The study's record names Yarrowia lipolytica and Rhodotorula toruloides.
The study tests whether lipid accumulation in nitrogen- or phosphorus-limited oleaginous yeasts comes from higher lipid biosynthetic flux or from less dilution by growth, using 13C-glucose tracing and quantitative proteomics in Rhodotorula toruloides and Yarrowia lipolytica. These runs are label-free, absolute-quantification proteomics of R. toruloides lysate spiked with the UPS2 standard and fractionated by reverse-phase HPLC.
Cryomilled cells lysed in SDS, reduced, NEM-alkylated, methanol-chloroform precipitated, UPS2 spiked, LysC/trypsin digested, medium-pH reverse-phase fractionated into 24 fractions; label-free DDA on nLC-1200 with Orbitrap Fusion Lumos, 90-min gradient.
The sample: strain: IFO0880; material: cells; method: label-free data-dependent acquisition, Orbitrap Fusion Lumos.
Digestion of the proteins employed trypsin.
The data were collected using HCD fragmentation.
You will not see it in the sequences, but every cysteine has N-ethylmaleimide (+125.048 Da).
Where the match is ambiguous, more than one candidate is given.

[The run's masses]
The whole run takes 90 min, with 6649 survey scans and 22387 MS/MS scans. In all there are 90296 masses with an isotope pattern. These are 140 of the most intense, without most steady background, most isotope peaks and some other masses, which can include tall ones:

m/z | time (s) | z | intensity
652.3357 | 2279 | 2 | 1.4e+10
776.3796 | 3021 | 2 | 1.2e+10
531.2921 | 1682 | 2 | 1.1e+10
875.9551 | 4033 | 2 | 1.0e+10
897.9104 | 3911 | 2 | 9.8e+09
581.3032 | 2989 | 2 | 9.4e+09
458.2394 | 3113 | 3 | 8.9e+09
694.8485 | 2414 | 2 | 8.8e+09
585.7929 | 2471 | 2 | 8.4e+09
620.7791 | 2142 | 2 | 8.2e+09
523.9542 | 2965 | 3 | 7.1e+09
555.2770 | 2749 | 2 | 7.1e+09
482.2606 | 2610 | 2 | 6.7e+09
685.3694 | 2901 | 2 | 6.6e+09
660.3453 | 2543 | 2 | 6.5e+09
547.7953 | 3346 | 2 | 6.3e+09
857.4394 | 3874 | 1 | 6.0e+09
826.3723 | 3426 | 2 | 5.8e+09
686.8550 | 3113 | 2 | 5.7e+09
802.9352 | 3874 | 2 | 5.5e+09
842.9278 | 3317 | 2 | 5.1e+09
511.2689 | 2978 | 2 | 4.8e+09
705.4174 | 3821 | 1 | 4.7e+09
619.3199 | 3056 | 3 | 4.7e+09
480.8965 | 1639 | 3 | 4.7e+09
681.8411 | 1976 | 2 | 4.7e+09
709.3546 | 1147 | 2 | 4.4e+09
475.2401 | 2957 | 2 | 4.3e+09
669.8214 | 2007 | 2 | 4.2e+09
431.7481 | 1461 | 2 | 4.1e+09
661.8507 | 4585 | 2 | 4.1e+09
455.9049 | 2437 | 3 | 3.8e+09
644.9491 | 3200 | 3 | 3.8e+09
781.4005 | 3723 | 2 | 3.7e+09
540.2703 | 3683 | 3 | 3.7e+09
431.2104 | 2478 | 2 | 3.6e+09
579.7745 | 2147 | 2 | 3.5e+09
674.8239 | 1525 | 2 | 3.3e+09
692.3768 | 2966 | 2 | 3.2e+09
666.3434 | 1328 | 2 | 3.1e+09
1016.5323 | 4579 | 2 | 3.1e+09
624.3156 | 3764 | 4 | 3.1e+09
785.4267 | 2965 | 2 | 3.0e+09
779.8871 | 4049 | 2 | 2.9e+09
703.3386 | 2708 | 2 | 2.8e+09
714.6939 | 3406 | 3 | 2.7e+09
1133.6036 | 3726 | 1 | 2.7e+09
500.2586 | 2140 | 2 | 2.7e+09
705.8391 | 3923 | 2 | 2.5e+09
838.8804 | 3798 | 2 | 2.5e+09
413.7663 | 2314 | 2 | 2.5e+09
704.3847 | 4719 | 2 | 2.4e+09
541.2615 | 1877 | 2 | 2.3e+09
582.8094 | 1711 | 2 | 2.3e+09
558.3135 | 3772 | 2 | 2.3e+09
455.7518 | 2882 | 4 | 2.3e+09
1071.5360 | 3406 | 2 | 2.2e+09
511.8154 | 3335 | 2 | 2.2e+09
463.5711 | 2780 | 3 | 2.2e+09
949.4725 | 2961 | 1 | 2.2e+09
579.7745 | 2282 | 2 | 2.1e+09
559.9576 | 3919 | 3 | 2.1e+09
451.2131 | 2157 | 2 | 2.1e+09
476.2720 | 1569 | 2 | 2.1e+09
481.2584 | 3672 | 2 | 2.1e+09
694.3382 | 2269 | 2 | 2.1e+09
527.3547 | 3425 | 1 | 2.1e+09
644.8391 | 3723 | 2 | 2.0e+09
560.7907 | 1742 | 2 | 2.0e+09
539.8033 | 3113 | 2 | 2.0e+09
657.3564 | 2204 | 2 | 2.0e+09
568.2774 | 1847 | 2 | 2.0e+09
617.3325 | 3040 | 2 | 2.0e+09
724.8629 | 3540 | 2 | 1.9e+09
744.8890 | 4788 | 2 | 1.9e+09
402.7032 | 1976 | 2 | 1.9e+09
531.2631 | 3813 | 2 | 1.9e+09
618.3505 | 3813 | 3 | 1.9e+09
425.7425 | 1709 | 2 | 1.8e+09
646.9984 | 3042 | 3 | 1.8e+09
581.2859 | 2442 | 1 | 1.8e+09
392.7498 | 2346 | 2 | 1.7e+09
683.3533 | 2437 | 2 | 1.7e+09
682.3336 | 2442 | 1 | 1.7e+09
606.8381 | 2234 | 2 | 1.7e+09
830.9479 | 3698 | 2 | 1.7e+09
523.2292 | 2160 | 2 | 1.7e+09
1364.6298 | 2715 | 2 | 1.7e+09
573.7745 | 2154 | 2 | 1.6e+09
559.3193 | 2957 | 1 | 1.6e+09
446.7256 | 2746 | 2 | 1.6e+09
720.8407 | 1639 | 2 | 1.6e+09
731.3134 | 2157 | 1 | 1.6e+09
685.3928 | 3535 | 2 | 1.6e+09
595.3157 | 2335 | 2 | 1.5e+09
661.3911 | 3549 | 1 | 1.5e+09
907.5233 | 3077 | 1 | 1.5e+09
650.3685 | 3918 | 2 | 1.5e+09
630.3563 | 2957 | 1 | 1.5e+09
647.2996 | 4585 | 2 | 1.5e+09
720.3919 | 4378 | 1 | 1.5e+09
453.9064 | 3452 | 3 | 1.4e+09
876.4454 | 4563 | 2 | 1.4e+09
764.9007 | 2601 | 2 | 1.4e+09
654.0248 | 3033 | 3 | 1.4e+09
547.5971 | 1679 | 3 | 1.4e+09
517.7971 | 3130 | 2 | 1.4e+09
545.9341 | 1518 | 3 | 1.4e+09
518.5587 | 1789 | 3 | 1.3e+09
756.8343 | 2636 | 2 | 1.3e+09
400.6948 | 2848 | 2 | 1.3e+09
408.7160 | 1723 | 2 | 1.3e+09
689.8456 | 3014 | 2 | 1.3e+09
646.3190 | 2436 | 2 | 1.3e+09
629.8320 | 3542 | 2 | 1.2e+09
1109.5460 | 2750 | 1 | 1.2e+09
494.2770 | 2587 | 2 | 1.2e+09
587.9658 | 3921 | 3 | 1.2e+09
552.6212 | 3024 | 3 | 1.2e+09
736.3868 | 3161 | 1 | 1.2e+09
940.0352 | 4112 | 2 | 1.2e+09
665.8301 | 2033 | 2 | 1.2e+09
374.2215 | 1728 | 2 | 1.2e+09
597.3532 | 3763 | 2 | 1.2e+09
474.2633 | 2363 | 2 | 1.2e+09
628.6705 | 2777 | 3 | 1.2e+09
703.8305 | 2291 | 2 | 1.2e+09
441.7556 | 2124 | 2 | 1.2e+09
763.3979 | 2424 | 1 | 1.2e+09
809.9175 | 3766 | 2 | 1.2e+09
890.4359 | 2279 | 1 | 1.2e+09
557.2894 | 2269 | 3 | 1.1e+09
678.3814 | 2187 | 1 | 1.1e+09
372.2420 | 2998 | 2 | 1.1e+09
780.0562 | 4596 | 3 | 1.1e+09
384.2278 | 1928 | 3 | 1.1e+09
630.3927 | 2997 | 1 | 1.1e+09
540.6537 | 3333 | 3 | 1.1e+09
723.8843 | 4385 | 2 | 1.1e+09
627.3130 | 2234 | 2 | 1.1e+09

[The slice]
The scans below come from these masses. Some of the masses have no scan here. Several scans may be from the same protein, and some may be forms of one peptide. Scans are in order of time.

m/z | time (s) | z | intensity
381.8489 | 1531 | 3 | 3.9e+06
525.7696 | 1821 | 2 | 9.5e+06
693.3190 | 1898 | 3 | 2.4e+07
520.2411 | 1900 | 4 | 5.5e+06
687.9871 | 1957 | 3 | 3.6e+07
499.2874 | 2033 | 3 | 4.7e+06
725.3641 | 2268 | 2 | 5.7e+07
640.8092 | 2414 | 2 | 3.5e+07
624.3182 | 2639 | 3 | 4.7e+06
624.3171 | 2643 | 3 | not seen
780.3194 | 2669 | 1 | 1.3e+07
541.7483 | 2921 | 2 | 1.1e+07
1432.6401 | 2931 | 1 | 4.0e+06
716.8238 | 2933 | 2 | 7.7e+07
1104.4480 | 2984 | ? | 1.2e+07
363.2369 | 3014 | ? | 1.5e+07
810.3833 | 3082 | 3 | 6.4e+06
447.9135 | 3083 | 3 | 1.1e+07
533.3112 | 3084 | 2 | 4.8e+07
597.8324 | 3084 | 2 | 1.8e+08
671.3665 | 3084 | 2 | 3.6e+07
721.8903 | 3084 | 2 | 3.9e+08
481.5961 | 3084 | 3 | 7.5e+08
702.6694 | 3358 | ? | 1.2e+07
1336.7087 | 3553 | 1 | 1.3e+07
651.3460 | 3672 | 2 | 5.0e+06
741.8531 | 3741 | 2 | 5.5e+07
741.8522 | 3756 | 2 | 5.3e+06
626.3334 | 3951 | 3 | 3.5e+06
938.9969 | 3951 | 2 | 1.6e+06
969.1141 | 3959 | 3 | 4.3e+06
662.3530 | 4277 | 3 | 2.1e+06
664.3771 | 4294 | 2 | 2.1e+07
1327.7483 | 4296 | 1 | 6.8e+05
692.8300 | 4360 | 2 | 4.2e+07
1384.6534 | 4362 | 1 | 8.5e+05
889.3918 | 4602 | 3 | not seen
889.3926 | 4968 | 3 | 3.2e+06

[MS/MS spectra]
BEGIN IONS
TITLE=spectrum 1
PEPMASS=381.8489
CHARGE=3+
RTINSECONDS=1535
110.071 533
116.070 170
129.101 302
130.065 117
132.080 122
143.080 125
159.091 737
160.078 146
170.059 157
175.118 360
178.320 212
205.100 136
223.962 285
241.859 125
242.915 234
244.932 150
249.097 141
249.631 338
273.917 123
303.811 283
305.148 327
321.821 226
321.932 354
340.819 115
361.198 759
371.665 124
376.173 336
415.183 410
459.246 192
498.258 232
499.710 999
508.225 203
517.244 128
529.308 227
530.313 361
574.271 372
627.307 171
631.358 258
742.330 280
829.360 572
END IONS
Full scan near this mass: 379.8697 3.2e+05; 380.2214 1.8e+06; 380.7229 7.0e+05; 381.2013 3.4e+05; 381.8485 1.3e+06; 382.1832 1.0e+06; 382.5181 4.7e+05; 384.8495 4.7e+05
Labelled peaks: 175.118 -> y1, 361.198 -> y2, 498.258 -> y3, 249.631 -> y3^2, 627.307 -> y4, 742.330 -> y5, 371.665 -> y5^2, 829.360 -> y6, 415.183 -> y6^2, 508.225 -> y7^2, 517.244 -> b4, 305.148 -> y4-H2O^2, 499.710 -> y7-NH3^2, 376.173 -> parent-NH3^3, 110.071 -> H immonium, 159.091 -> W immonium
Hits:
* KWSDEHWR - 0.99

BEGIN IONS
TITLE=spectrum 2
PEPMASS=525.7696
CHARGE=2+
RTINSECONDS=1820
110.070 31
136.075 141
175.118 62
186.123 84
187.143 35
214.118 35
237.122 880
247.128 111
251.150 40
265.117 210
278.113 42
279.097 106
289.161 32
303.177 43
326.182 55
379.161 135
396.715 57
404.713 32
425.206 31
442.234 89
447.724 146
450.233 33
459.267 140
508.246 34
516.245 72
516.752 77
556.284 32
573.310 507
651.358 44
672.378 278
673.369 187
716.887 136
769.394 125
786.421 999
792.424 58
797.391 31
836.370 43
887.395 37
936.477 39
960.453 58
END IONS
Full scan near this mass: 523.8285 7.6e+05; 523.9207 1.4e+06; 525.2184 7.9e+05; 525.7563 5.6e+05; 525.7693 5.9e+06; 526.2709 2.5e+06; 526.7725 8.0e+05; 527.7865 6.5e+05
Labelled peaks: 175.118 -> y1, 289.161 -> y2, 459.267 -> y4, 573.310 -> y5, 672.378 -> y6, 786.421 -> y7, 265.117 -> b2, 379.161 -> b3, 556.284 -> y5-NH3, 769.394 -> y7-NH3, 237.122 -> a2, 186.123 -> int(NV-CO), 214.118 -> int(NV), 278.113 -> int(YN), 136.075 -> Y immonium
Hits:
* TYNVNGLNR - 0.99

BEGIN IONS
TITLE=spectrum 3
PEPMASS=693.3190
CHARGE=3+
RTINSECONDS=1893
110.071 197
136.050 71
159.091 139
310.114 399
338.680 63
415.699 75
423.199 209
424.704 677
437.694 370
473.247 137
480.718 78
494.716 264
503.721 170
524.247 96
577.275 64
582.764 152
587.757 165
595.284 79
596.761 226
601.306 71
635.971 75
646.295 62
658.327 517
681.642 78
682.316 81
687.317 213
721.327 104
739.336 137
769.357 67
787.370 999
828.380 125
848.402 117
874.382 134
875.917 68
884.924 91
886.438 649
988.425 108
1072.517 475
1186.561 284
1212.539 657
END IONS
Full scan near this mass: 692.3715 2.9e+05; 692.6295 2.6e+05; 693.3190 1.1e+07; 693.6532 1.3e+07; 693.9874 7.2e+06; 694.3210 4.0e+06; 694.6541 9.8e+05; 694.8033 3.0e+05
Labelled peaks: 473.247 -> y5, 601.306 -> y6, 658.327 -> y7, 787.370 -> y8, 886.438 -> y9, 1072.517 -> y10, 1186.561 -> y11, 828.380 -> y16^2, 884.924 -> y17^2, 635.971 -> y18^3, 310.114 -> b3, 423.199 -> b4, 524.247 -> b5, 595.284 -> b6, 682.316 -> b7, 739.336 -> b8, 503.721 -> b10^2, 596.761 -> b11^2, 646.295 -> b12^2, 769.357 -> y8-H2O, 875.917 -> y17-H2O^2, 577.275 -> b6-H2O, 721.327 -> b8-H2O, 874.382 -> b9-H2O, 437.694 -> b9-H2O^2, 988.425 -> b10-H2O, 494.716 -> b10-H2O^2, 587.757 -> b11-H2O^2, 687.317 -> parent-H2O^3, 110.071 -> H immonium, 159.091 -> W immonium
Hits:
* DGHLTASGH[+15.9949]NWVEGQGSGPR - 0.75
* other - 0.25

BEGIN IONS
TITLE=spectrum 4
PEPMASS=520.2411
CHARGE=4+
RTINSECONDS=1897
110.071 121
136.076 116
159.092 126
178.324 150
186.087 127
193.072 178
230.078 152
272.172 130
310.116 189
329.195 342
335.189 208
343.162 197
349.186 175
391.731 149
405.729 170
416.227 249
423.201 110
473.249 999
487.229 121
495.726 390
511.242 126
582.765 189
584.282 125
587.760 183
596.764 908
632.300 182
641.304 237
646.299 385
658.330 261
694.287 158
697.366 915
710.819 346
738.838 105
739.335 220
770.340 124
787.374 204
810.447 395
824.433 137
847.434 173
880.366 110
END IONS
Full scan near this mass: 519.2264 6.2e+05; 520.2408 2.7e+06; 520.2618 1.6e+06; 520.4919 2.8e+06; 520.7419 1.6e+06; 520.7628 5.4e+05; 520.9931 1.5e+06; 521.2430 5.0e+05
Labelled peaks: 272.172 -> y2, 329.195 -> y3, 416.227 -> y4, 473.249 -> y5, 658.330 -> y7, 787.374 -> y8, 310.116 -> b3, 423.201 -> b4, 739.335 -> b8, 495.726 -> b10^2, 596.764 -> b11^2, 646.299 -> b12^2, 710.819 -> b13^2, 584.282 -> y6-NH3, 641.304 -> y7-NH3, 770.340 -> y8-NH3, 587.760 -> b11-H2O^2, 186.087 -> int(GQ), 110.071 -> H immonium, 159.092 -> W immonium
Hits:
* DGHLTASGHNW[+15.9949]VEGQGSGPR - 0.80
* DGHLTASGH[+15.9949]NWVEGQGSGPR - 0.10

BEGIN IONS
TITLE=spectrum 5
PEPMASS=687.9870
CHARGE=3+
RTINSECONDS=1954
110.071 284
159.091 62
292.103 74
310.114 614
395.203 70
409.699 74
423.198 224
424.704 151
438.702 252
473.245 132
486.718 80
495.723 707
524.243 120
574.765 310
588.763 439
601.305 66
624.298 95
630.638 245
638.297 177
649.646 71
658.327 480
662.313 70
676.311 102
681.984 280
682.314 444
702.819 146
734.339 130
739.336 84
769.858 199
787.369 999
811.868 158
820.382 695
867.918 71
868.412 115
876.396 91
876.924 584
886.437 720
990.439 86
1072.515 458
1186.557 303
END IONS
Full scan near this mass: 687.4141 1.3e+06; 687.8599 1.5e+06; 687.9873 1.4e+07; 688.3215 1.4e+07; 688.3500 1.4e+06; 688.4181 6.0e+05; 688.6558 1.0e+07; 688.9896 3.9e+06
Labelled peaks: 473.245 -> y5, 601.305 -> y6, 658.327 -> y7, 787.369 -> y8, 886.437 -> y9, 1072.515 -> y10, 1186.557 -> y11, 662.313 -> y12^2, 734.339 -> y14^2, 769.858 -> y15^2, 820.382 -> y16^2, 876.924 -> y17^2, 630.638 -> y18^3, 649.646 -> y19^3, 310.114 -> b3, 423.198 -> b4, 524.243 -> b5, 682.314 -> b7, 739.336 -> b8, 876.396 -> b9, 438.702 -> b9^2, 990.439 -> b10, 495.723 -> b10^2, 588.763 -> b11^2, 638.297 -> b12^2, 702.819 -> b13^2, 811.868 -> y16-NH3^2, 867.918 -> y17-H2O^2, 292.103 -> b3-H2O, 486.718 -> b10-H2O^2, 395.203 -> a4, 681.984 -> parent-H2O^3, 110.071 -> H immonium, 159.091 -> W immonium, 868.412 -> y17-H2O^2 isotope
Hits:
* DGHLTASGHNWVEGQGSGPR - 0.99

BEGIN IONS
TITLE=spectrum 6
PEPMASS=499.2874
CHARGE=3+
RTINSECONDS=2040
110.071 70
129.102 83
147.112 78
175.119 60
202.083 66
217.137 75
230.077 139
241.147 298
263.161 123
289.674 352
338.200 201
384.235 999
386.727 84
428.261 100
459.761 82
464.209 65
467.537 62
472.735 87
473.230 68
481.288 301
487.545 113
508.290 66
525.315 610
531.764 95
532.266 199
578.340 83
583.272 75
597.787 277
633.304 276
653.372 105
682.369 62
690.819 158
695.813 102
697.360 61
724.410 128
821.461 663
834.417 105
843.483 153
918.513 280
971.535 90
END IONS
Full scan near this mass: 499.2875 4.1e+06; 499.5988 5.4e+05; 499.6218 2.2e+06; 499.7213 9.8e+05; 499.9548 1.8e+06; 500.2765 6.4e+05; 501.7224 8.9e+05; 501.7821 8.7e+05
Labelled peaks: 175.119 -> y1, 428.261 -> y4, 525.315 -> y5, 263.161 -> y5^2, 653.372 -> y6, 724.410 -> y7, 821.461 -> y8, 918.513 -> y9, 459.761 -> y9^2, 508.290 -> y10^2, 384.235 -> b4, 481.288 -> b5, 241.147 -> b5^2, 578.340 -> b6, 289.674 -> b6^2, 338.200 -> b7^2, 386.727 -> b8^2, 843.483 -> b9, 971.535 -> b10
Hits:
* RGVAPPPPAQPPVGR - 0.99

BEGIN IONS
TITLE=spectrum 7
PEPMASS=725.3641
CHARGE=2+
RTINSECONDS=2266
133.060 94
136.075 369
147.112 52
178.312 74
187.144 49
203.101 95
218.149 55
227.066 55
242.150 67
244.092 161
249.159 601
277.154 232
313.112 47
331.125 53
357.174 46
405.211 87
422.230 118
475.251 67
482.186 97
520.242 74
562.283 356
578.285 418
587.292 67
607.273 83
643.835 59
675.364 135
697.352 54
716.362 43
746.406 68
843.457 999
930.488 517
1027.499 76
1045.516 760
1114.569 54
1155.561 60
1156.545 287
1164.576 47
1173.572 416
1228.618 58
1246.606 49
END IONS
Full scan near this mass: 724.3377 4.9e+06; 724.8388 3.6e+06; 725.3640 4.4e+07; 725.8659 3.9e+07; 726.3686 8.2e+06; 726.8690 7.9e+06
Labelled peaks: 147.112 -> y1, 218.149 -> y2, 475.251 -> y4, 562.283 -> y5, 675.364 -> y6, 746.406 -> y7, 843.457 -> y8, 422.230 -> y8^2, 930.488 -> y9, 1045.516 -> y10, 1173.572 -> y11, 587.292 -> y11^2, 643.835 -> y12^2, 277.154 -> b2, 405.211 -> b3, 520.242 -> b4, 607.273 -> b5, 1027.499 -> y10-H2O, 1155.561 -> y11-H2O, 1156.545 -> y11-NH3, 578.285 -> y11-H2O^2, 249.159 -> a2, 716.362 -> parent-H2O^2, 242.150 -> int(LQ), 244.092 -> int(QD), 313.112 -> int(QDS-H2O), 331.125 -> int(QDS), 357.174 -> int(LQD), 136.075 -> Y immonium
Hits:
* YLQDSPALSQEAK - 0.99

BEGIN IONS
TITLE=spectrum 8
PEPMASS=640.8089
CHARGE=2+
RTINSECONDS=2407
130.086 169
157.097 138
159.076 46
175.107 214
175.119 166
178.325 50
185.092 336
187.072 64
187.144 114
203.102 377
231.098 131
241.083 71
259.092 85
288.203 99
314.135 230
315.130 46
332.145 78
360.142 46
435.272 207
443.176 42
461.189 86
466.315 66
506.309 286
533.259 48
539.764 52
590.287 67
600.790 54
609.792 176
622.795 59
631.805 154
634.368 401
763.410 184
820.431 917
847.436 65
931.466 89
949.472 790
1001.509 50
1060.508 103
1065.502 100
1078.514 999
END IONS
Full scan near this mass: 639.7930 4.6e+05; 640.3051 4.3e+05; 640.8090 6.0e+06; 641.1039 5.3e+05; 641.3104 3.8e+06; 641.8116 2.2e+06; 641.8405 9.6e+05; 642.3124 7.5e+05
Labelled peaks: 175.119 -> y1, 288.203 -> y2, 435.272 -> y3, 506.309 -> y4, 634.368 -> y5, 763.410 -> y6, 820.431 -> y7, 949.472 -> y8, 1078.514 -> y9, 539.764 -> y9^2, 590.287 -> y10^2, 203.102 -> b2, 332.145 -> b3, 461.189 -> b4, 931.466 -> y8-H2O, 1060.508 -> y9-H2O, 185.092 -> b2-H2O, 314.135 -> b3-H2O, 443.176 -> b4-H2O, 175.107 -> a2, 631.805 -> parent-H2O^2, 159.076 -> int(EG-CO), 187.072 -> int(EG), 231.098 -> int(TE), 241.083 -> int(EE-H2O), 259.092 -> int(EE), 315.130 -> int(GEQ), 360.142 -> int(TEE)
Hits:
* TTEEGEQAFLR - 0.99

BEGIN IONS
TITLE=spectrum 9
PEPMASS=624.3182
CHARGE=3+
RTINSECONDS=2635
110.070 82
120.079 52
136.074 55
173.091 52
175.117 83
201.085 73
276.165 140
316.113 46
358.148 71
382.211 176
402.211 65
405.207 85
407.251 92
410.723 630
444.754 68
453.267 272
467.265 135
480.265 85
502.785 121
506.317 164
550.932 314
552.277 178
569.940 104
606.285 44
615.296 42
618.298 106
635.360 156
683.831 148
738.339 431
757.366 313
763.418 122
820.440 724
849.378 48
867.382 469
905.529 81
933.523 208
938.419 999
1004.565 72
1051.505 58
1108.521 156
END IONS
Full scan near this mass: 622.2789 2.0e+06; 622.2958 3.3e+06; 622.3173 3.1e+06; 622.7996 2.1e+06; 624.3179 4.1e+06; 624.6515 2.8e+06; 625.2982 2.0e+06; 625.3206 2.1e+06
Labelled peaks: 175.117 -> y1, 276.165 -> y2, 405.207 -> y3, 552.277 -> y4, 738.339 -> y6, 867.382 -> y7, 938.419 -> y8, 1051.505 -> y9, 1108.521 -> y10, 407.251 -> b3, 506.317 -> b4, 635.360 -> b5, 763.418 -> b6, 382.211 -> b6^2, 820.440 -> b7, 410.723 -> b7^2, 933.523 -> b8, 467.265 -> b8^2, 1004.565 -> b9, 502.785 -> b9^2, 606.285 -> y5-NH3, 849.378 -> y7-H2O, 402.211 -> b7-NH3^2, 905.529 -> a8, 173.091 -> int(AE-CO), 201.085 -> int(AE), 316.113 -> int(AED), 110.070 -> H immonium, 120.079 -> F immonium
Hits:
* RHLVEQGIAEDAFETR - 0.99

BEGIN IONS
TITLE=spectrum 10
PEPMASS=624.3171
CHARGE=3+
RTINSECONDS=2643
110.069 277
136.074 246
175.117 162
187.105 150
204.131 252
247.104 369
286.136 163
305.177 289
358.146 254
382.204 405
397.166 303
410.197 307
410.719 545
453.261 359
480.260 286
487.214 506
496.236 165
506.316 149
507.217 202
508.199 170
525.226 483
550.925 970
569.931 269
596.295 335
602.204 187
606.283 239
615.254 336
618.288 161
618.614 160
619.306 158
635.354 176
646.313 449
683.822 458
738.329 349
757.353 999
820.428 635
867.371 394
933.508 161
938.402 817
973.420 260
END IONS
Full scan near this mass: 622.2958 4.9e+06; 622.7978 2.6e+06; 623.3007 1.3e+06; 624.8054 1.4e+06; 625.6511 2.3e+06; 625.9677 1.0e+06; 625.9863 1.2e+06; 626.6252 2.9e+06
Same precursor as scan 9 and at about the same time. The peaks in common include that scan's b6^2, b7, b7^2, b8, y1, y6, y7 and y8.
Labelled peaks: 175.117 -> y1, 738.329 -> y6, 867.371 -> y7, 938.402 -> y8, 204.131 -> b3^2, 506.316 -> b4, 635.354 -> b5, 382.204 -> b6^2, 820.428 -> b7, 410.719 -> b7^2, 933.508 -> b8, 606.283 -> y5-NH3, 110.069 -> H immonium
Hits:
* RHLVEQGIAEDAFETR - 0.99

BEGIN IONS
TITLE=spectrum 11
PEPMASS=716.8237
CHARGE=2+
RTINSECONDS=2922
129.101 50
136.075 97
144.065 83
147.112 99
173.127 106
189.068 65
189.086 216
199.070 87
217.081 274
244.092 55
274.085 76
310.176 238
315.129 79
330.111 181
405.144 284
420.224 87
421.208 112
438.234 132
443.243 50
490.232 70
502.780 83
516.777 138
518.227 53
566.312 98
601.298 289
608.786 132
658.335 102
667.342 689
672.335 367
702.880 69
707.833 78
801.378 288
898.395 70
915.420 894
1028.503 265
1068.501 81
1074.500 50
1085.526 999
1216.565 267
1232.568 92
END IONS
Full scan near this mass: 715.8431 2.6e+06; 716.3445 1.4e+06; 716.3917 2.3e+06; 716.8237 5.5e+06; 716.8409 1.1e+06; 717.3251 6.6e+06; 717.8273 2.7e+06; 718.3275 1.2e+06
Labelled peaks: 147.112 -> y1, 310.176 -> y2, 438.234 -> y3, 601.298 -> y4, 672.335 -> y5, 801.378 -> y6, 915.420 -> y7, 1028.503 -> y8, 1085.526 -> y9, 1216.565 -> y10, 608.786 -> y10^2, 217.081 -> b2, 405.144 -> b4, 518.227 -> b5, 129.101 -> y1-H2O, 420.224 -> y3-H2O, 421.208 -> y3-NH3, 898.395 -> y7-NH3, 1068.501 -> y9-NH3, 199.070 -> b2-H2O, 330.111 -> b3-H2O, 189.086 -> a2, 490.232 -> a5, 189.068 -> int(MG), 244.092 -> int(NE), 315.129 -> int(NEA), 136.075 -> Y immonium
Hits:
* DTMGLNEAYQYK - 0.99

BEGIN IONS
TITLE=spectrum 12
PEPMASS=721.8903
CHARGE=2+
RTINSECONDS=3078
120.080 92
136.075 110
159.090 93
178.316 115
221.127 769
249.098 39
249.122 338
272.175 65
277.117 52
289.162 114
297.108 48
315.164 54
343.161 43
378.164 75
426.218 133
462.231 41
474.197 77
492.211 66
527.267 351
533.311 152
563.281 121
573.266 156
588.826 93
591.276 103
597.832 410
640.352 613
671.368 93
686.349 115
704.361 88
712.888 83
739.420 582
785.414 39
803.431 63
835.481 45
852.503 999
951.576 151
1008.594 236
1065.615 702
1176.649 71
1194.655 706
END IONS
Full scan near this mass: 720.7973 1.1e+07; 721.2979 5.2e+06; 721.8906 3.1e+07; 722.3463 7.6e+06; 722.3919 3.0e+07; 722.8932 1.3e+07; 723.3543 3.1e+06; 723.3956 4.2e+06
Labelled peaks: 289.162 -> y2, 426.218 -> y3, 527.267 -> y4, 640.352 -> y5, 739.420 -> y6, 852.503 -> y7, 951.576 -> y8, 1008.594 -> y9, 1065.615 -> y10, 533.311 -> y10^2, 1194.655 -> y11, 597.832 -> y11^2, 671.368 -> y12^2, 249.122 -> b2, 378.164 -> b3, 492.211 -> b5, 591.276 -> b6, 704.361 -> b7, 803.431 -> b8, 835.481 -> y7-NH3, 1176.649 -> y11-H2O, 588.826 -> y11-H2O^2, 474.197 -> b5-H2O, 573.266 -> b6-H2O, 686.349 -> b7-H2O, 785.414 -> b8-H2O, 221.127 -> a2, 563.281 -> a6, 712.888 -> parent-H2O^2, 277.117 -> int(FE), 343.161 -> int(EGGV), 120.080 -> F immonium
Hits:
* TFEGGVLVITHNR - 0.99

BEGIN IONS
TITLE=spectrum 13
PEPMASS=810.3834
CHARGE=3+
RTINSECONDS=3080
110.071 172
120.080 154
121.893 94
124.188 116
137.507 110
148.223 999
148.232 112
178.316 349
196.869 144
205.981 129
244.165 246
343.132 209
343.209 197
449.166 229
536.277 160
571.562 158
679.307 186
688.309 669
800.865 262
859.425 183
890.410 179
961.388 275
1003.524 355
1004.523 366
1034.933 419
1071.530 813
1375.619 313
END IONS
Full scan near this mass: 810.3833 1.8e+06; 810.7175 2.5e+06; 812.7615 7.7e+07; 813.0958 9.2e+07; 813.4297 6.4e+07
Labelled peaks: none made
Hits: unidentified

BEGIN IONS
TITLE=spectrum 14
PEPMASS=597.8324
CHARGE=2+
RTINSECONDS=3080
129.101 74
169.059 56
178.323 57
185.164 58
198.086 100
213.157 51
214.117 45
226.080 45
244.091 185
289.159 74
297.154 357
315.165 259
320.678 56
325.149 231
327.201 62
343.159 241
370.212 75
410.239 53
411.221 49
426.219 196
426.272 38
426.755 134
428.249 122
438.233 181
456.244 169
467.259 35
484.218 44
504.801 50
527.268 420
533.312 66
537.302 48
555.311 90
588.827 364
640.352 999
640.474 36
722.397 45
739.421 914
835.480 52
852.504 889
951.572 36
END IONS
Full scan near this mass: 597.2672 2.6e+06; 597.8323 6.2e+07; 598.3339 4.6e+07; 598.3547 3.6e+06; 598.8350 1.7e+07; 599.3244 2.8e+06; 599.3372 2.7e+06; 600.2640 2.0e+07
Against scan 12, the neutral mass is about 248.12 Da lighter. The two peak together, so the shorter may have broken off the longer in the ion source. The peaks in common include that scan's y2, y3, y4, y5, y6, y7, y8 and y10^2. Shifted by that mass: that scan's b5 to 244.091 (b3 here), b6 to 343.159 (b4 here), b7 to 456.244 (b5 here), b8 to 555.311 (b6 here).
Labelled peaks: 289.159 -> y2, 426.219 -> y3, 527.268 -> y4, 640.352 -> y5, 320.678 -> y5^2, 739.421 -> y6, 370.212 -> y6^2, 852.504 -> y7, 426.755 -> y7^2, 951.572 -> y8, 504.801 -> y9^2, 533.312 -> y10^2, 244.091 -> b3, 343.159 -> b4, 456.244 -> b5, 555.311 -> b6, 722.397 -> y6-NH3, 835.480 -> y7-NH3, 169.059 -> b2-H2O, 226.080 -> b3-H2O, 325.149 -> b4-H2O, 438.233 -> b5-H2O, 537.302 -> b6-H2O, 315.165 -> a4, 428.249 -> a5, 588.827 -> parent-H2O^2, 185.164 -> int(VL-CO), 213.157 -> int(VL), 214.117 -> int(GGV), 327.201 -> int(GGVL)
Hits:
* EGGVLVITHNR - 0.99

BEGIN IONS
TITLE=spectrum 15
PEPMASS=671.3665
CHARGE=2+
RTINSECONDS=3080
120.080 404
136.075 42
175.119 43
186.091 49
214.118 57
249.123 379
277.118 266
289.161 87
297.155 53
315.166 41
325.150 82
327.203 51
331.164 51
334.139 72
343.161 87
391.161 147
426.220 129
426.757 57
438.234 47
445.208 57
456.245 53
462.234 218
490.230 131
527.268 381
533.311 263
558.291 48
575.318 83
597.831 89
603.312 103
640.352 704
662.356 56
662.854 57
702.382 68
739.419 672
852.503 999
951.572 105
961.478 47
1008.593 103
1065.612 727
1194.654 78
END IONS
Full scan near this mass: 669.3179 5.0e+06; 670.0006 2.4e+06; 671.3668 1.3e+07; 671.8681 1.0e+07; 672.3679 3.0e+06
Relative to scan 12, the neutral mass is about 101.05 Da lighter. The two peak together, so the shorter may have broken off the longer in the ion source. Recurring here: that scan's y6, y7, y8, y9, y10, y10^2, y11 and y11^2. Shifted by that mass: scan 12's b3 to 277.118 (b2 here), b5 to 391.161 (b4 here), b6 to 490.230 (b5 here), b7 to 603.312 (b6 here), b8 to 702.382 (b7 here).
Labelled peaks: 175.119 -> y1, 289.161 -> y2, 426.220 -> y3, 527.268 -> y4, 640.352 -> y5, 739.419 -> y6, 852.503 -> y7, 426.757 -> y7^2, 951.572 -> y8, 1008.593 -> y9, 1065.612 -> y10, 533.311 -> y10^2, 1194.654 -> y11, 597.831 -> y11^2, 277.118 -> b2, 334.139 -> b3, 391.161 -> b4, 490.230 -> b5, 603.312 -> b6, 702.382 -> b7, 249.123 -> a2, 462.234 -> a5, 575.318 -> a6, 662.356 -> parent-H2O^2, 662.854 -> parent-NH3^2, 214.118 -> int(GGV), 327.203 -> int(GGVL), 343.161 -> int(EGGV), 120.080 -> F immonium
Hits:
* FEGGVLVITHNR - 0.99

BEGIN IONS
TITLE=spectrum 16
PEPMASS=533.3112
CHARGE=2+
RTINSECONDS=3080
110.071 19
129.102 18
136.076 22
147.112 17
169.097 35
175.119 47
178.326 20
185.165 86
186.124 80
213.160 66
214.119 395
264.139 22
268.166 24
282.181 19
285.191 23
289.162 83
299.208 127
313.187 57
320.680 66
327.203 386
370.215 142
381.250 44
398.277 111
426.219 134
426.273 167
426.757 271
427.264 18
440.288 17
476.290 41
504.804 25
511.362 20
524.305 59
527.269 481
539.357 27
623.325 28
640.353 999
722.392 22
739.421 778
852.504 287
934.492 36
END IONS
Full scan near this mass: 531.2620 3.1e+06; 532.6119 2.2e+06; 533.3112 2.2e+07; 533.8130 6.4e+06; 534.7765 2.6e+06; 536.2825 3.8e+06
Relative to scan 14, the neutral mass is about 129.04 Da lighter. The two peak together, so the shorter may have broken off the longer in the ion source. Recurring here: that scan's y4, y5, y5^2, y6, y6^2, y7, y7^2 and y9^2. Moved by the same mass: that scan's b4 to 214.119 (b3 here), b5 to 327.203 (b4 here), b6 to 426.273 (b5 here).
Labelled peaks: 175.119 -> y1, 289.162 -> y2, 426.219 -> y3, 527.269 -> y4, 640.353 -> y5, 320.680 -> y5^2, 739.421 -> y6, 370.215 -> y6^2, 852.504 -> y7, 426.757 -> y7^2, 476.290 -> y8^2, 504.804 -> y9^2, 214.119 -> b3, 327.203 -> b4, 426.273 -> b5, 539.357 -> b6, 623.325 -> y5-NH3, 722.392 -> y6-NH3, 186.124 -> a3, 299.208 -> a4, 398.277 -> a5, 511.362 -> a6, 524.305 -> parent-H2O^2, 185.165 -> int(VL-CO), 213.160 -> int(VL), 110.071 -> H immonium
Hits:
* GGVLVITHNR - 0.99

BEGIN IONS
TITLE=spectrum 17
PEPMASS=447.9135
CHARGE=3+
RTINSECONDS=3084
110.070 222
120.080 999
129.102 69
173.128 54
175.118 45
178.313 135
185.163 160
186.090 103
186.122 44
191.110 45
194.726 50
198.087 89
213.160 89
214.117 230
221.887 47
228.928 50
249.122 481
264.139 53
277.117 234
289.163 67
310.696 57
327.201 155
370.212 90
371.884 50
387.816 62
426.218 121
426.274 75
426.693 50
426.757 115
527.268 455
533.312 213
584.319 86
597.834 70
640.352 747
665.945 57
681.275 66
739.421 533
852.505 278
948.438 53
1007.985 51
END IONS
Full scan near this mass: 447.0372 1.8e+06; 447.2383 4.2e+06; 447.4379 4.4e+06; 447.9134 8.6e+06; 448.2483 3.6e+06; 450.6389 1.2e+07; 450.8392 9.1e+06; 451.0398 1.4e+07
The same neutral mass as scan 15, in a different charge state and at about the same time. Shared peaks include that scan's y3, y4, y5, y6, y7, y7^2, y10^2 and y11^2.
Labelled peaks: 175.118 -> y1, 289.163 -> y2, 426.218 -> y3, 527.268 -> y4, 264.139 -> y4^2, 640.352 -> y5, 739.421 -> y6, 370.212 -> y6^2, 852.505 -> y7, 426.757 -> y7^2, 533.312 -> y10^2, 597.834 -> y11^2, 277.117 -> b2, 584.319 -> b11^2, 249.122 -> a2, 185.163 -> int(VL-CO), 213.160 -> int(VL), 214.117 -> int(GGV), 327.201 -> int(GGVL), 110.070 -> H immonium, 120.080 -> F immonium
Hits:
* FEGGVLVITHNR - 0.99

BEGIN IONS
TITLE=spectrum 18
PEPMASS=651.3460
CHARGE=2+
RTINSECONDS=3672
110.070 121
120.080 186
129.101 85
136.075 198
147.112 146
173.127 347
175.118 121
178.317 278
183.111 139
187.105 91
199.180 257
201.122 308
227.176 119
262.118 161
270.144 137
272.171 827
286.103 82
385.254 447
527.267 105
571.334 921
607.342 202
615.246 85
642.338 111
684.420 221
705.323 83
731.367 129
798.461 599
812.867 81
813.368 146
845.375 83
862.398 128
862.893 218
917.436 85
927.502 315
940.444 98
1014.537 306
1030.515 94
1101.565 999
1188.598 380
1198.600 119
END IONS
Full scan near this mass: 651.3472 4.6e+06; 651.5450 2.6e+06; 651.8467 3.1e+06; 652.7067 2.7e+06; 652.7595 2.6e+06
Labelled peaks: 175.118 -> y1, 272.171 -> y2, 385.254 -> y3, 571.334 -> y4, 684.420 -> y5, 798.461 -> y6, 927.502 -> y7, 1014.537 -> y8, 1101.565 -> y9, 1188.598 -> y10, 201.122 -> b2, 917.436 -> b8, 1030.515 -> b9, 183.111 -> b2-H2O, 270.144 -> b3-H2O, 173.127 -> a2, 642.338 -> parent-H2O^2
Hits:
* LSSSENIWLPR - 0.99

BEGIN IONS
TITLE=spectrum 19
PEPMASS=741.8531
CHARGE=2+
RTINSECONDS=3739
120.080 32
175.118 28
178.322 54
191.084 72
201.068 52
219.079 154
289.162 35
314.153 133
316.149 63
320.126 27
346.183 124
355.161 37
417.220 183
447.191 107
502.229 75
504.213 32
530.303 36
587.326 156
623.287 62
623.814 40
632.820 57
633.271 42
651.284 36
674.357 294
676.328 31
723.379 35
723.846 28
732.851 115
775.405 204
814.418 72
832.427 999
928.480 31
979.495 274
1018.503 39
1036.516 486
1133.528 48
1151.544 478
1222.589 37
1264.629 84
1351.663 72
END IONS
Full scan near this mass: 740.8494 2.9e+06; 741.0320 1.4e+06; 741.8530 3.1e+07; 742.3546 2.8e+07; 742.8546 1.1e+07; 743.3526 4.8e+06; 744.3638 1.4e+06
Labelled peaks: 175.118 -> y1, 289.162 -> y3, 346.183 -> y4, 417.220 -> y5, 530.303 -> y6, 587.326 -> y7, 674.357 -> y8, 775.405 -> y9, 832.427 -> y10, 979.495 -> y11, 1036.516 -> y12, 1151.544 -> y13, 1264.629 -> y14, 632.820 -> y14^2, 1351.663 -> y15, 676.328 -> y15^2, 219.079 -> b2, 447.191 -> b4, 504.213 -> b5, 651.284 -> b6, 814.418 -> y10-H2O, 1018.503 -> y12-H2O, 1133.528 -> y13-H2O, 623.814 -> y14-H2O^2, 201.068 -> b2-H2O, 314.153 -> b3-H2O, 633.271 -> b6-H2O, 191.084 -> a2, 623.287 -> a6, 732.851 -> parent-H2O^2, 316.149 -> int(SLD), 320.126 -> int(DGF), 120.080 -> F immonium
Hits:
* MSLDGFGTSGIAGGGR - 0.99

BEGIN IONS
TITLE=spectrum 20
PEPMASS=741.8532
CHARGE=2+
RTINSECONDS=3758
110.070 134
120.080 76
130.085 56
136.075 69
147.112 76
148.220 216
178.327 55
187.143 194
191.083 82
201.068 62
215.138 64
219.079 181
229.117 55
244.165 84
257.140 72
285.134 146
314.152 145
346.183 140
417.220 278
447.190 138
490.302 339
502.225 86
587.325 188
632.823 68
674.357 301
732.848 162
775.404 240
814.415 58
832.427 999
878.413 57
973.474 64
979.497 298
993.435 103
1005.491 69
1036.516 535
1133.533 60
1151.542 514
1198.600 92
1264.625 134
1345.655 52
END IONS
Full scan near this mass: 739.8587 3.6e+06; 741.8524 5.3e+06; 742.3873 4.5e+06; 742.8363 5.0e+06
Same precursor as scan 19 and at about the same time. The peaks in common include scan 19's y8, y9, y10, y11, y12, y13, y14 and y14^2.
Labelled peaks: 346.183 -> y4, 417.220 -> y5, 587.325 -> y7, 674.357 -> y8, 775.404 -> y9, 832.427 -> y10, 979.497 -> y11, 1036.516 -> y12, 1151.542 -> y13, 1264.625 -> y14, 632.823 -> y14^2, 219.079 -> b2, 447.190 -> b4, 814.415 -> y10-H2O, 1133.533 -> y13-H2O, 201.068 -> b2-H2O, 314.152 -> b3-H2O, 191.083 -> a2, 732.848 -> parent-H2O^2, 229.117 -> int(LD), 120.080 -> F immonium
Hits:
* MSLDGFGTSGIAGGGR - 0.99

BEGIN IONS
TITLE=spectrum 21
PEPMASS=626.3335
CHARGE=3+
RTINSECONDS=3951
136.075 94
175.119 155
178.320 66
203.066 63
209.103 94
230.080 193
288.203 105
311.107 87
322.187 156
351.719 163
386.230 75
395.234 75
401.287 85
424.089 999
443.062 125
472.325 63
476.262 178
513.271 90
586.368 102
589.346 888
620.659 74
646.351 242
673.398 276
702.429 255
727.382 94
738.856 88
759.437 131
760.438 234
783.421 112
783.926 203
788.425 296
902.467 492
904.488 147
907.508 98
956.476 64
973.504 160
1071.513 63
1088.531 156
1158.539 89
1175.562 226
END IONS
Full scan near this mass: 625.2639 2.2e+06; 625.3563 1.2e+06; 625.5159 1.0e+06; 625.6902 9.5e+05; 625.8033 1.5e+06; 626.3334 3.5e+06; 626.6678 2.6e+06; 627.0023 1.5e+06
Labelled peaks: 175.119 -> y1, 288.203 -> y2, 401.287 -> y3, 472.325 -> y4, 586.368 -> y5, 673.398 -> y6, 788.425 -> y7, 902.467 -> y8, 973.504 -> y9, 1088.531 -> y10, 1175.562 -> y11, 209.103 -> b2, 322.187 -> b3, 476.262 -> b5, 589.346 -> b6, 702.429 -> b7, 351.719 -> b7^2, 395.234 -> b8^2, 904.488 -> b9, 738.856 -> b15^2, 956.476 -> y9-NH3, 1071.513 -> y10-NH3, 1158.539 -> y11-NH3, 386.230 -> b8-H2O^2, 620.659 -> parent-NH3^3, 203.066 -> int(SD)
Hits:
* HALPGLLSDANDSNALIR - 0.99

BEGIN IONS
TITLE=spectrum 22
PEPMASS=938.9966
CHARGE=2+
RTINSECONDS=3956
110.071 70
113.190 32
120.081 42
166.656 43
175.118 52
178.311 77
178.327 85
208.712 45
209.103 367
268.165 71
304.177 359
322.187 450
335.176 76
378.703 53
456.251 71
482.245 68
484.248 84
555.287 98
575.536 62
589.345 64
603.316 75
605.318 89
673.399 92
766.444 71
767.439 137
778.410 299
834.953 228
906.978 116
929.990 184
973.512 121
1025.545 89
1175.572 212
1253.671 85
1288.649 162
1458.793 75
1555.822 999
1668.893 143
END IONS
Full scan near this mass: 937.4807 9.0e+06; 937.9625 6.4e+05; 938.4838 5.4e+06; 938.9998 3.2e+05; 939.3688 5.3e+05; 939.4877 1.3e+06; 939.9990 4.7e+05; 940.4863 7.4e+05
Same neutral mass as scan 21, at another charge and at about the same time. Shared peaks include that scan's b2, b3, b6, y1, y6, y9 and y11.
Labelled peaks: 175.118 -> y1, 673.399 -> y6, 973.512 -> y9, 1175.572 -> y11, 1288.649 -> y12, 1555.822 -> y15, 778.410 -> y15^2, 1668.893 -> y16, 834.953 -> y16^2, 209.103 -> b2, 322.187 -> b3, 589.345 -> b6, 304.177 -> b3-H2O, 929.990 -> parent-H2O^2, 268.165 -> int(LPG), 110.071 -> H immonium
Hits:
* HALPGLLSDANDSNALIR - 0.90

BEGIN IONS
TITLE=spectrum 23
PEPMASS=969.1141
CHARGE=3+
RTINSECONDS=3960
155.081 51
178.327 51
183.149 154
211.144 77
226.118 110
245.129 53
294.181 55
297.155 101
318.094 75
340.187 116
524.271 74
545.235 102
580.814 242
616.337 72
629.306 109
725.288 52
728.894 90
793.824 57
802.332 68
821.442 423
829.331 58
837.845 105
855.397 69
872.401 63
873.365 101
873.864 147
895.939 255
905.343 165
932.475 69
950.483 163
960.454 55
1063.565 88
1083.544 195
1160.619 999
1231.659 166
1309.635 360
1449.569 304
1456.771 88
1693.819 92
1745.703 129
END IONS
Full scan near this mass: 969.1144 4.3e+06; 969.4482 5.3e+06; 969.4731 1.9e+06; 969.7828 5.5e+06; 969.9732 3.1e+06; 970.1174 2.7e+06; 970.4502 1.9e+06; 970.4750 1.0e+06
Labelled peaks: 294.181 -> y2, 524.271 -> y4, 821.442 -> y7, 950.483 -> y8, 1063.565 -> y9, 1160.619 -> y10, 580.814 -> y10^2, 1231.659 -> y11, 616.337 -> y11^2, 1456.771 -> y14, 728.894 -> y14^2, 318.094 -> b3, 905.343 -> b8, 1449.569 -> b13, 725.288 -> b13^2, 802.332 -> b15^2, 837.845 -> b16^2, 1745.703 -> b17, 873.365 -> b17^2, 932.475 -> y8-H2O, 829.331 -> b16-NH3^2, 155.081 -> int(PG), 183.149 -> int(PI-CO), 211.144 -> int(PI), 226.118 -> int(PGA), 297.155 -> int(PGAA), 340.187 -> int(PIE), 545.235 -> int(PFAND), 873.864 -> b17^2 isotope
Hits:
* SDDEMNGRPFANDPGAAPIEPTVTEFK - 0.90
Another precursor seems to contribute: FPPWTPEPPSTPEATQR (2+), giving 245.129 -> b2, 629.306 -> b5, 1083.544 -> y10, 1309.635 -> y12, 1693.819 -> y15

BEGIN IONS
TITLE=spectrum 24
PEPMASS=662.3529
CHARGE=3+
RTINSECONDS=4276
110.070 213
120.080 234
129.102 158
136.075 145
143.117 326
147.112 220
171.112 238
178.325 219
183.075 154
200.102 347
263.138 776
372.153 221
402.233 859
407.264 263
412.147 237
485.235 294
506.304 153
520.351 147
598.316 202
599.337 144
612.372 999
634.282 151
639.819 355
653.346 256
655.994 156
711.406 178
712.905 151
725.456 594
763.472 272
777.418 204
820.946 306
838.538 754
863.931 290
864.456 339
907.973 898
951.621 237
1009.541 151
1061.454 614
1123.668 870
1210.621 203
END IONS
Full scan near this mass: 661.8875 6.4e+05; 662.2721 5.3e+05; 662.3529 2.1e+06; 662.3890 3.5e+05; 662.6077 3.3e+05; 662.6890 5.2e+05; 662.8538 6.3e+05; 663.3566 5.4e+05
Labelled peaks: 506.304 -> y8^2, 599.337 -> y9^2, 712.905 -> y11^2, 777.418 -> y12^2, 820.946 -> y13^2, 864.456 -> y14^2, 907.973 -> y15^2, 171.112 -> b2, 143.117 -> a2
Hits:
* GLSSSENIWLPRDELIR - 0.90

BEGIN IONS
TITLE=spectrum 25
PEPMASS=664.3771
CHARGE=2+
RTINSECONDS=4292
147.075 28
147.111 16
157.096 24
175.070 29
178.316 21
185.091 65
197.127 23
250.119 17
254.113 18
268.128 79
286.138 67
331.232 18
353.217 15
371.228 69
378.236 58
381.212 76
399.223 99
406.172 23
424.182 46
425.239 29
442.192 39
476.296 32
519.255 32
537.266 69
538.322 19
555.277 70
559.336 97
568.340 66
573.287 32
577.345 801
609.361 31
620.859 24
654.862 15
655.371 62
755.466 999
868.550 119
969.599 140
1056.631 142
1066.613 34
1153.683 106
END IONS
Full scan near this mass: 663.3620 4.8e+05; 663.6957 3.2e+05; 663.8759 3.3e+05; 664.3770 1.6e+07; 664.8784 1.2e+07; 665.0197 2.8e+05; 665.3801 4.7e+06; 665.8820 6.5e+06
Labelled peaks: 147.111 -> y1, 331.232 -> y3, 559.336 -> y5, 755.466 -> y7, 378.236 -> y7^2, 868.550 -> y8, 969.599 -> y9, 1056.631 -> y10, 1153.683 -> y11, 577.345 -> y11^2, 620.859 -> y12^2, 175.070 -> b2, 573.287 -> b6, 476.296 -> y9-H2O^2, 568.340 -> y11-H2O^2, 254.113 -> b3-H2O, 442.192 -> b5-H2O, 555.277 -> b6-H2O, 147.075 -> a2, 655.371 -> parent-H2O^2, 157.096 -> int(SP-CO), 185.091 -> int(SP), 197.127 -> int(PV), 268.128 -> int(PST-H2O), 286.138 -> int(PST), 399.223 -> int(PSTI), 425.239 -> int(PVLD), 538.322 -> int(PVLDL), 609.361 -> int(PVLDLA)
Hits:
* SSPSTIPVLDLAK - 0.99

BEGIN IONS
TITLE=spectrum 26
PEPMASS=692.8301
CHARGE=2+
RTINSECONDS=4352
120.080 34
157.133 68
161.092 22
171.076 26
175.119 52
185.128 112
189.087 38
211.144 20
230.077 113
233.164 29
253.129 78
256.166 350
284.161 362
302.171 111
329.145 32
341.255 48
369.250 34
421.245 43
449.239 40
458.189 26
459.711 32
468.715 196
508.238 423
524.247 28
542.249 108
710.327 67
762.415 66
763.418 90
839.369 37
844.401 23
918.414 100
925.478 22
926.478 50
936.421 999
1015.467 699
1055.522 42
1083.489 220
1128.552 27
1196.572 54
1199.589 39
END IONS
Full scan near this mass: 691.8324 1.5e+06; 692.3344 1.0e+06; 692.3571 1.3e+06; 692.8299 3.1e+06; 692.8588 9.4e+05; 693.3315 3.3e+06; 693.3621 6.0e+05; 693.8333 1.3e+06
Labelled peaks: 175.119 -> y1, 524.247 -> y4, 710.327 -> y5, 839.369 -> y6, 936.421 -> y7, 468.715 -> y7^2, 1083.489 -> y8, 542.249 -> y8^2, 1196.572 -> y9, 189.087 -> b2, 302.171 -> b3, 449.239 -> b4, 918.414 -> y7-H2O, 459.711 -> y7-H2O^2, 171.076 -> b2-H2O, 284.161 -> b3-H2O, 161.092 -> a2, 421.245 -> a4, 120.080 -> F immonium
Hits:
* STLFPEWYADR - 0.99

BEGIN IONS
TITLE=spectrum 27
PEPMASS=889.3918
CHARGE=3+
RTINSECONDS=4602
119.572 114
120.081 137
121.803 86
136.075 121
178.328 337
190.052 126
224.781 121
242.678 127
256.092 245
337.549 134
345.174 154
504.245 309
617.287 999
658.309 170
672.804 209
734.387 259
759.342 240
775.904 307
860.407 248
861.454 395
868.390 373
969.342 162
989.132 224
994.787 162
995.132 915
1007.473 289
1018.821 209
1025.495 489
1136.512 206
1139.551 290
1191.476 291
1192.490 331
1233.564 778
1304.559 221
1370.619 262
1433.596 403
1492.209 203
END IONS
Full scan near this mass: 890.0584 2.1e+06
Labelled peaks: none made
Hits: unassigned

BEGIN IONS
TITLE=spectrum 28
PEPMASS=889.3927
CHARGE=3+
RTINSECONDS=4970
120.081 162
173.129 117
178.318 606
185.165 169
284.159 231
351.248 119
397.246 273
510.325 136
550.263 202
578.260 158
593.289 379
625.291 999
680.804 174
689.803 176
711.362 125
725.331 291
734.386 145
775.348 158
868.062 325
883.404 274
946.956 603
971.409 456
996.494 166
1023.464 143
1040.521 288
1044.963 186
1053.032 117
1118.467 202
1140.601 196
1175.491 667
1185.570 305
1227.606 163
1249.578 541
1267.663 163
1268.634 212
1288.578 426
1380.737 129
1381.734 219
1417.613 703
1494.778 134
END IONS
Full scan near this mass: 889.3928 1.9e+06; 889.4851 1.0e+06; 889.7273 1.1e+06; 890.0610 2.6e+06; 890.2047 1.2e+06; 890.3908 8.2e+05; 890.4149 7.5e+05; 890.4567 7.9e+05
Labelled peaks: none made
Hits: no confident match

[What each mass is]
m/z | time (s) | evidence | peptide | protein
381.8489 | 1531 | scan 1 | KWSDEHWR | FGENESH: predicted gene_12.182 protein (A0A0K3CSJ5)
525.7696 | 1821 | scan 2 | TYNVNGLNR | BY PROTMAP: gi|472586200|gb|EMS23728.1| glycosyltransferase family 90 protein [Rhodosporidium toruloides NP11] gi|647397714|emb|CDR40950.1| RHTO0S05e09538g1_1 [Rhodosporidium toruloides] (A0A0K3CKP4)
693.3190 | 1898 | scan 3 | DGHLTASGH[+15.9949]NWVEGQGSGPR (uncertain) | Elongation factor 3 (A0A0K3CMT4), if the peptide is right
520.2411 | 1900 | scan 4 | DGHLTASGHNW[+15.9949]VEGQGSGPR (site uncertain) | Elongation factor 3 (A0A0K3CMT4)
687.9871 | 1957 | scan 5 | DGHLTASGHNWVEGQGSGPR | Elongation factor 3 (A0A0K3CMT4)
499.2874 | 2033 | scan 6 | RGVAPPPPAQPPVGR | FGENESH: predicted gene_12.182 protein (A0A0K3CSJ5)
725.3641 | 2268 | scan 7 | YLQDSPALSQEAK | Myotubularin phosphatase domain-containing protein (A0A511KHN1)
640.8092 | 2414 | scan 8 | TTEEGEQAFLR | BY PROTMAP: gi|472586200|gb|EMS23728.1| glycosyltransferase family 90 protein [Rhodosporidium toruloides NP11] gi|647397714|emb|CDR40950.1| RHTO0S05e09538g1_1 [Rhodosporidium toruloides] (A0A0K3CKP4)
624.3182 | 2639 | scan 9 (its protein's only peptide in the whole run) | RHLVEQGIAEDAFETR | Short-chain dehydrogenase (A0A0K3CC86) (rests on one peptide)
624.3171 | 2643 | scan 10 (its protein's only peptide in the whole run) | RHLVEQGIAEDAFETR | Short-chain dehydrogenase (A0A0K3CC86) (rests on one peptide)
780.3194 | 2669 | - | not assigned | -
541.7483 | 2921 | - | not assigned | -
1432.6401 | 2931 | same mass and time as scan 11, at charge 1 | DTMGLNEAYQYK | BY PROTMAP: gi|472586200|gb|EMS23728.1| glycosyltransferase family 90 protein [Rhodosporidium toruloides NP11] gi|647397714|emb|CDR40950.1| RHTO0S05e09538g1_1 [Rhodosporidium toruloides] (A0A0K3CKP4)
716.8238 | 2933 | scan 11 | DTMGLNEAYQYK | BY PROTMAP: gi|472586200|gb|EMS23728.1| glycosyltransferase family 90 protein [Rhodosporidium toruloides NP11] gi|647397714|emb|CDR40950.1| RHTO0S05e09538g1_1 [Rhodosporidium toruloides] (A0A0K3CKP4)
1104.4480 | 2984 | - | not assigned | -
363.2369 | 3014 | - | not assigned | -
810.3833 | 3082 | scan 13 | not assigned | -
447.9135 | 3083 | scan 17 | FEGGVLVITHNR | Elongation factor 3 (A0A0K3CMT4)
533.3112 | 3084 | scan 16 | GGVLVITHNR | Elongation factor 3 (A0A0K3CMT4)
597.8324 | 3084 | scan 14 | EGGVLVITHNR | Elongation factor 3 (A0A0K3CMT4)
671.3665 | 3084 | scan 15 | FEGGVLVITHNR | Elongation factor 3 (A0A0K3CMT4)
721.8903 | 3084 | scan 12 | TFEGGVLVITHNR | Elongation factor 3 (A0A0K3CMT4)
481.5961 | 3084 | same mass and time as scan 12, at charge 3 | TFEGGVLVITHNR | Elongation factor 3 (A0A0K3CMT4)
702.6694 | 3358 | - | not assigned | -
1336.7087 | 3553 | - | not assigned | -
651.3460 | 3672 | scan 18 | LSSSENIWLPR | Elongation factor 3 (A0A0K3CMT4)
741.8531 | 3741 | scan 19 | MSLDGFGTSGIAGGGR | a variant or close relative of Myotubularin phosphatase domain-containing protein (A0A511KHN1)
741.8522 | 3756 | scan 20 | MSLDGFGTSGIAGGGR | a variant or close relative of Myotubularin phosphatase domain-containing protein (A0A511KHN1)
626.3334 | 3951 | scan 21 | HALPGLLSDANDSNALIR | a variant or close relative of Myotubularin phosphatase domain-containing protein (A0A511KHN1)
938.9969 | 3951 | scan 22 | HALPGLLSDANDSNALIR | a variant or close relative of Myotubularin phosphatase domain-containing protein (A0A511KHN1)
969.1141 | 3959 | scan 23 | SDDEMNGRPFANDPGAAPIEPTVTEFK | a variant or close relative of Myotubularin phosphatase domain-containing protein (A0A511KHN1)
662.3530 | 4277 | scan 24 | GLSSSENIWLPRDELIR | Elongation factor 3 (A0A0K3CMT4)
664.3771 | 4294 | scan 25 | SSPSTIPVLDLAK | FGENESH: predicted gene_12.182 protein (A0A0K3CSJ5)
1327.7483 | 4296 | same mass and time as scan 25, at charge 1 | SSPSTIPVLDLAK | FGENESH: predicted gene_12.182 protein (A0A0K3CSJ5)
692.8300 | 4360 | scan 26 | STLFPEWYADR | BY PROTMAP: gi|472586200|gb|EMS23728.1| glycosyltransferase family 90 protein [Rhodosporidium toruloides NP11] gi|647397714|emb|CDR40950.1| RHTO0S05e09538g1_1 [Rhodosporidium toruloides] (A0A0K3CKP4)
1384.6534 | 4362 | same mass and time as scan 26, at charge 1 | STLFPEWYADR | BY PROTMAP: gi|472586200|gb|EMS23728.1| glycosyltransferase family 90 protein [Rhodosporidium toruloides NP11] gi|647397714|emb|CDR40950.1| RHTO0S05e09538g1_1 [Rhodosporidium toruloides] (A0A0K3CKP4)
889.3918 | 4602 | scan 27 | not assigned | -
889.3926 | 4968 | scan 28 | not assigned | -

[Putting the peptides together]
- Scans 1, 6 and 25: 3 peptides of FGENESH: predicted gene_12.182 protein (FGENESH: predicted gene_12.182, A0A0K3CSJ5). These scans cover residues 172-184, 431-445 and 1051-1058 of its 1091 residues.
- Scans 2, 8, 11 and 26: 4 peptides of BY PROTMAP: gi|472586200|gb|EMS23728.1| glycosyltransferase family 90 protein [Rhodosporidium toruloides NP11] gi|647397714|emb|CDR40950.1| RHTO0S05e09538g1_1 [Rhodosporidium toruloides] (FGENESH: predicted gene_12.255, A0A0K3CKP4). These scans cover residues 272-282, 532-540, 570-581 and 608-618 of its 707 residues.
- Scans 4, 5, 12, 14, 15, 16, 17, 18 and 24: 7 peptides of Elongation factor 3 (FGENESH: predicted gene_12.28, A0A0K3CMT4). These scans cover residues 860-876, 971-983 and 998-1017 of its 1073 residues. Scan 3 may belong here too.
- Scans 7, 19, 20, 21, 22 and 23: 4 peptides of Myotubularin phosphatase domain-containing protein (Rt10032_c09g3899, A0A511KHN1) or of its close relatives.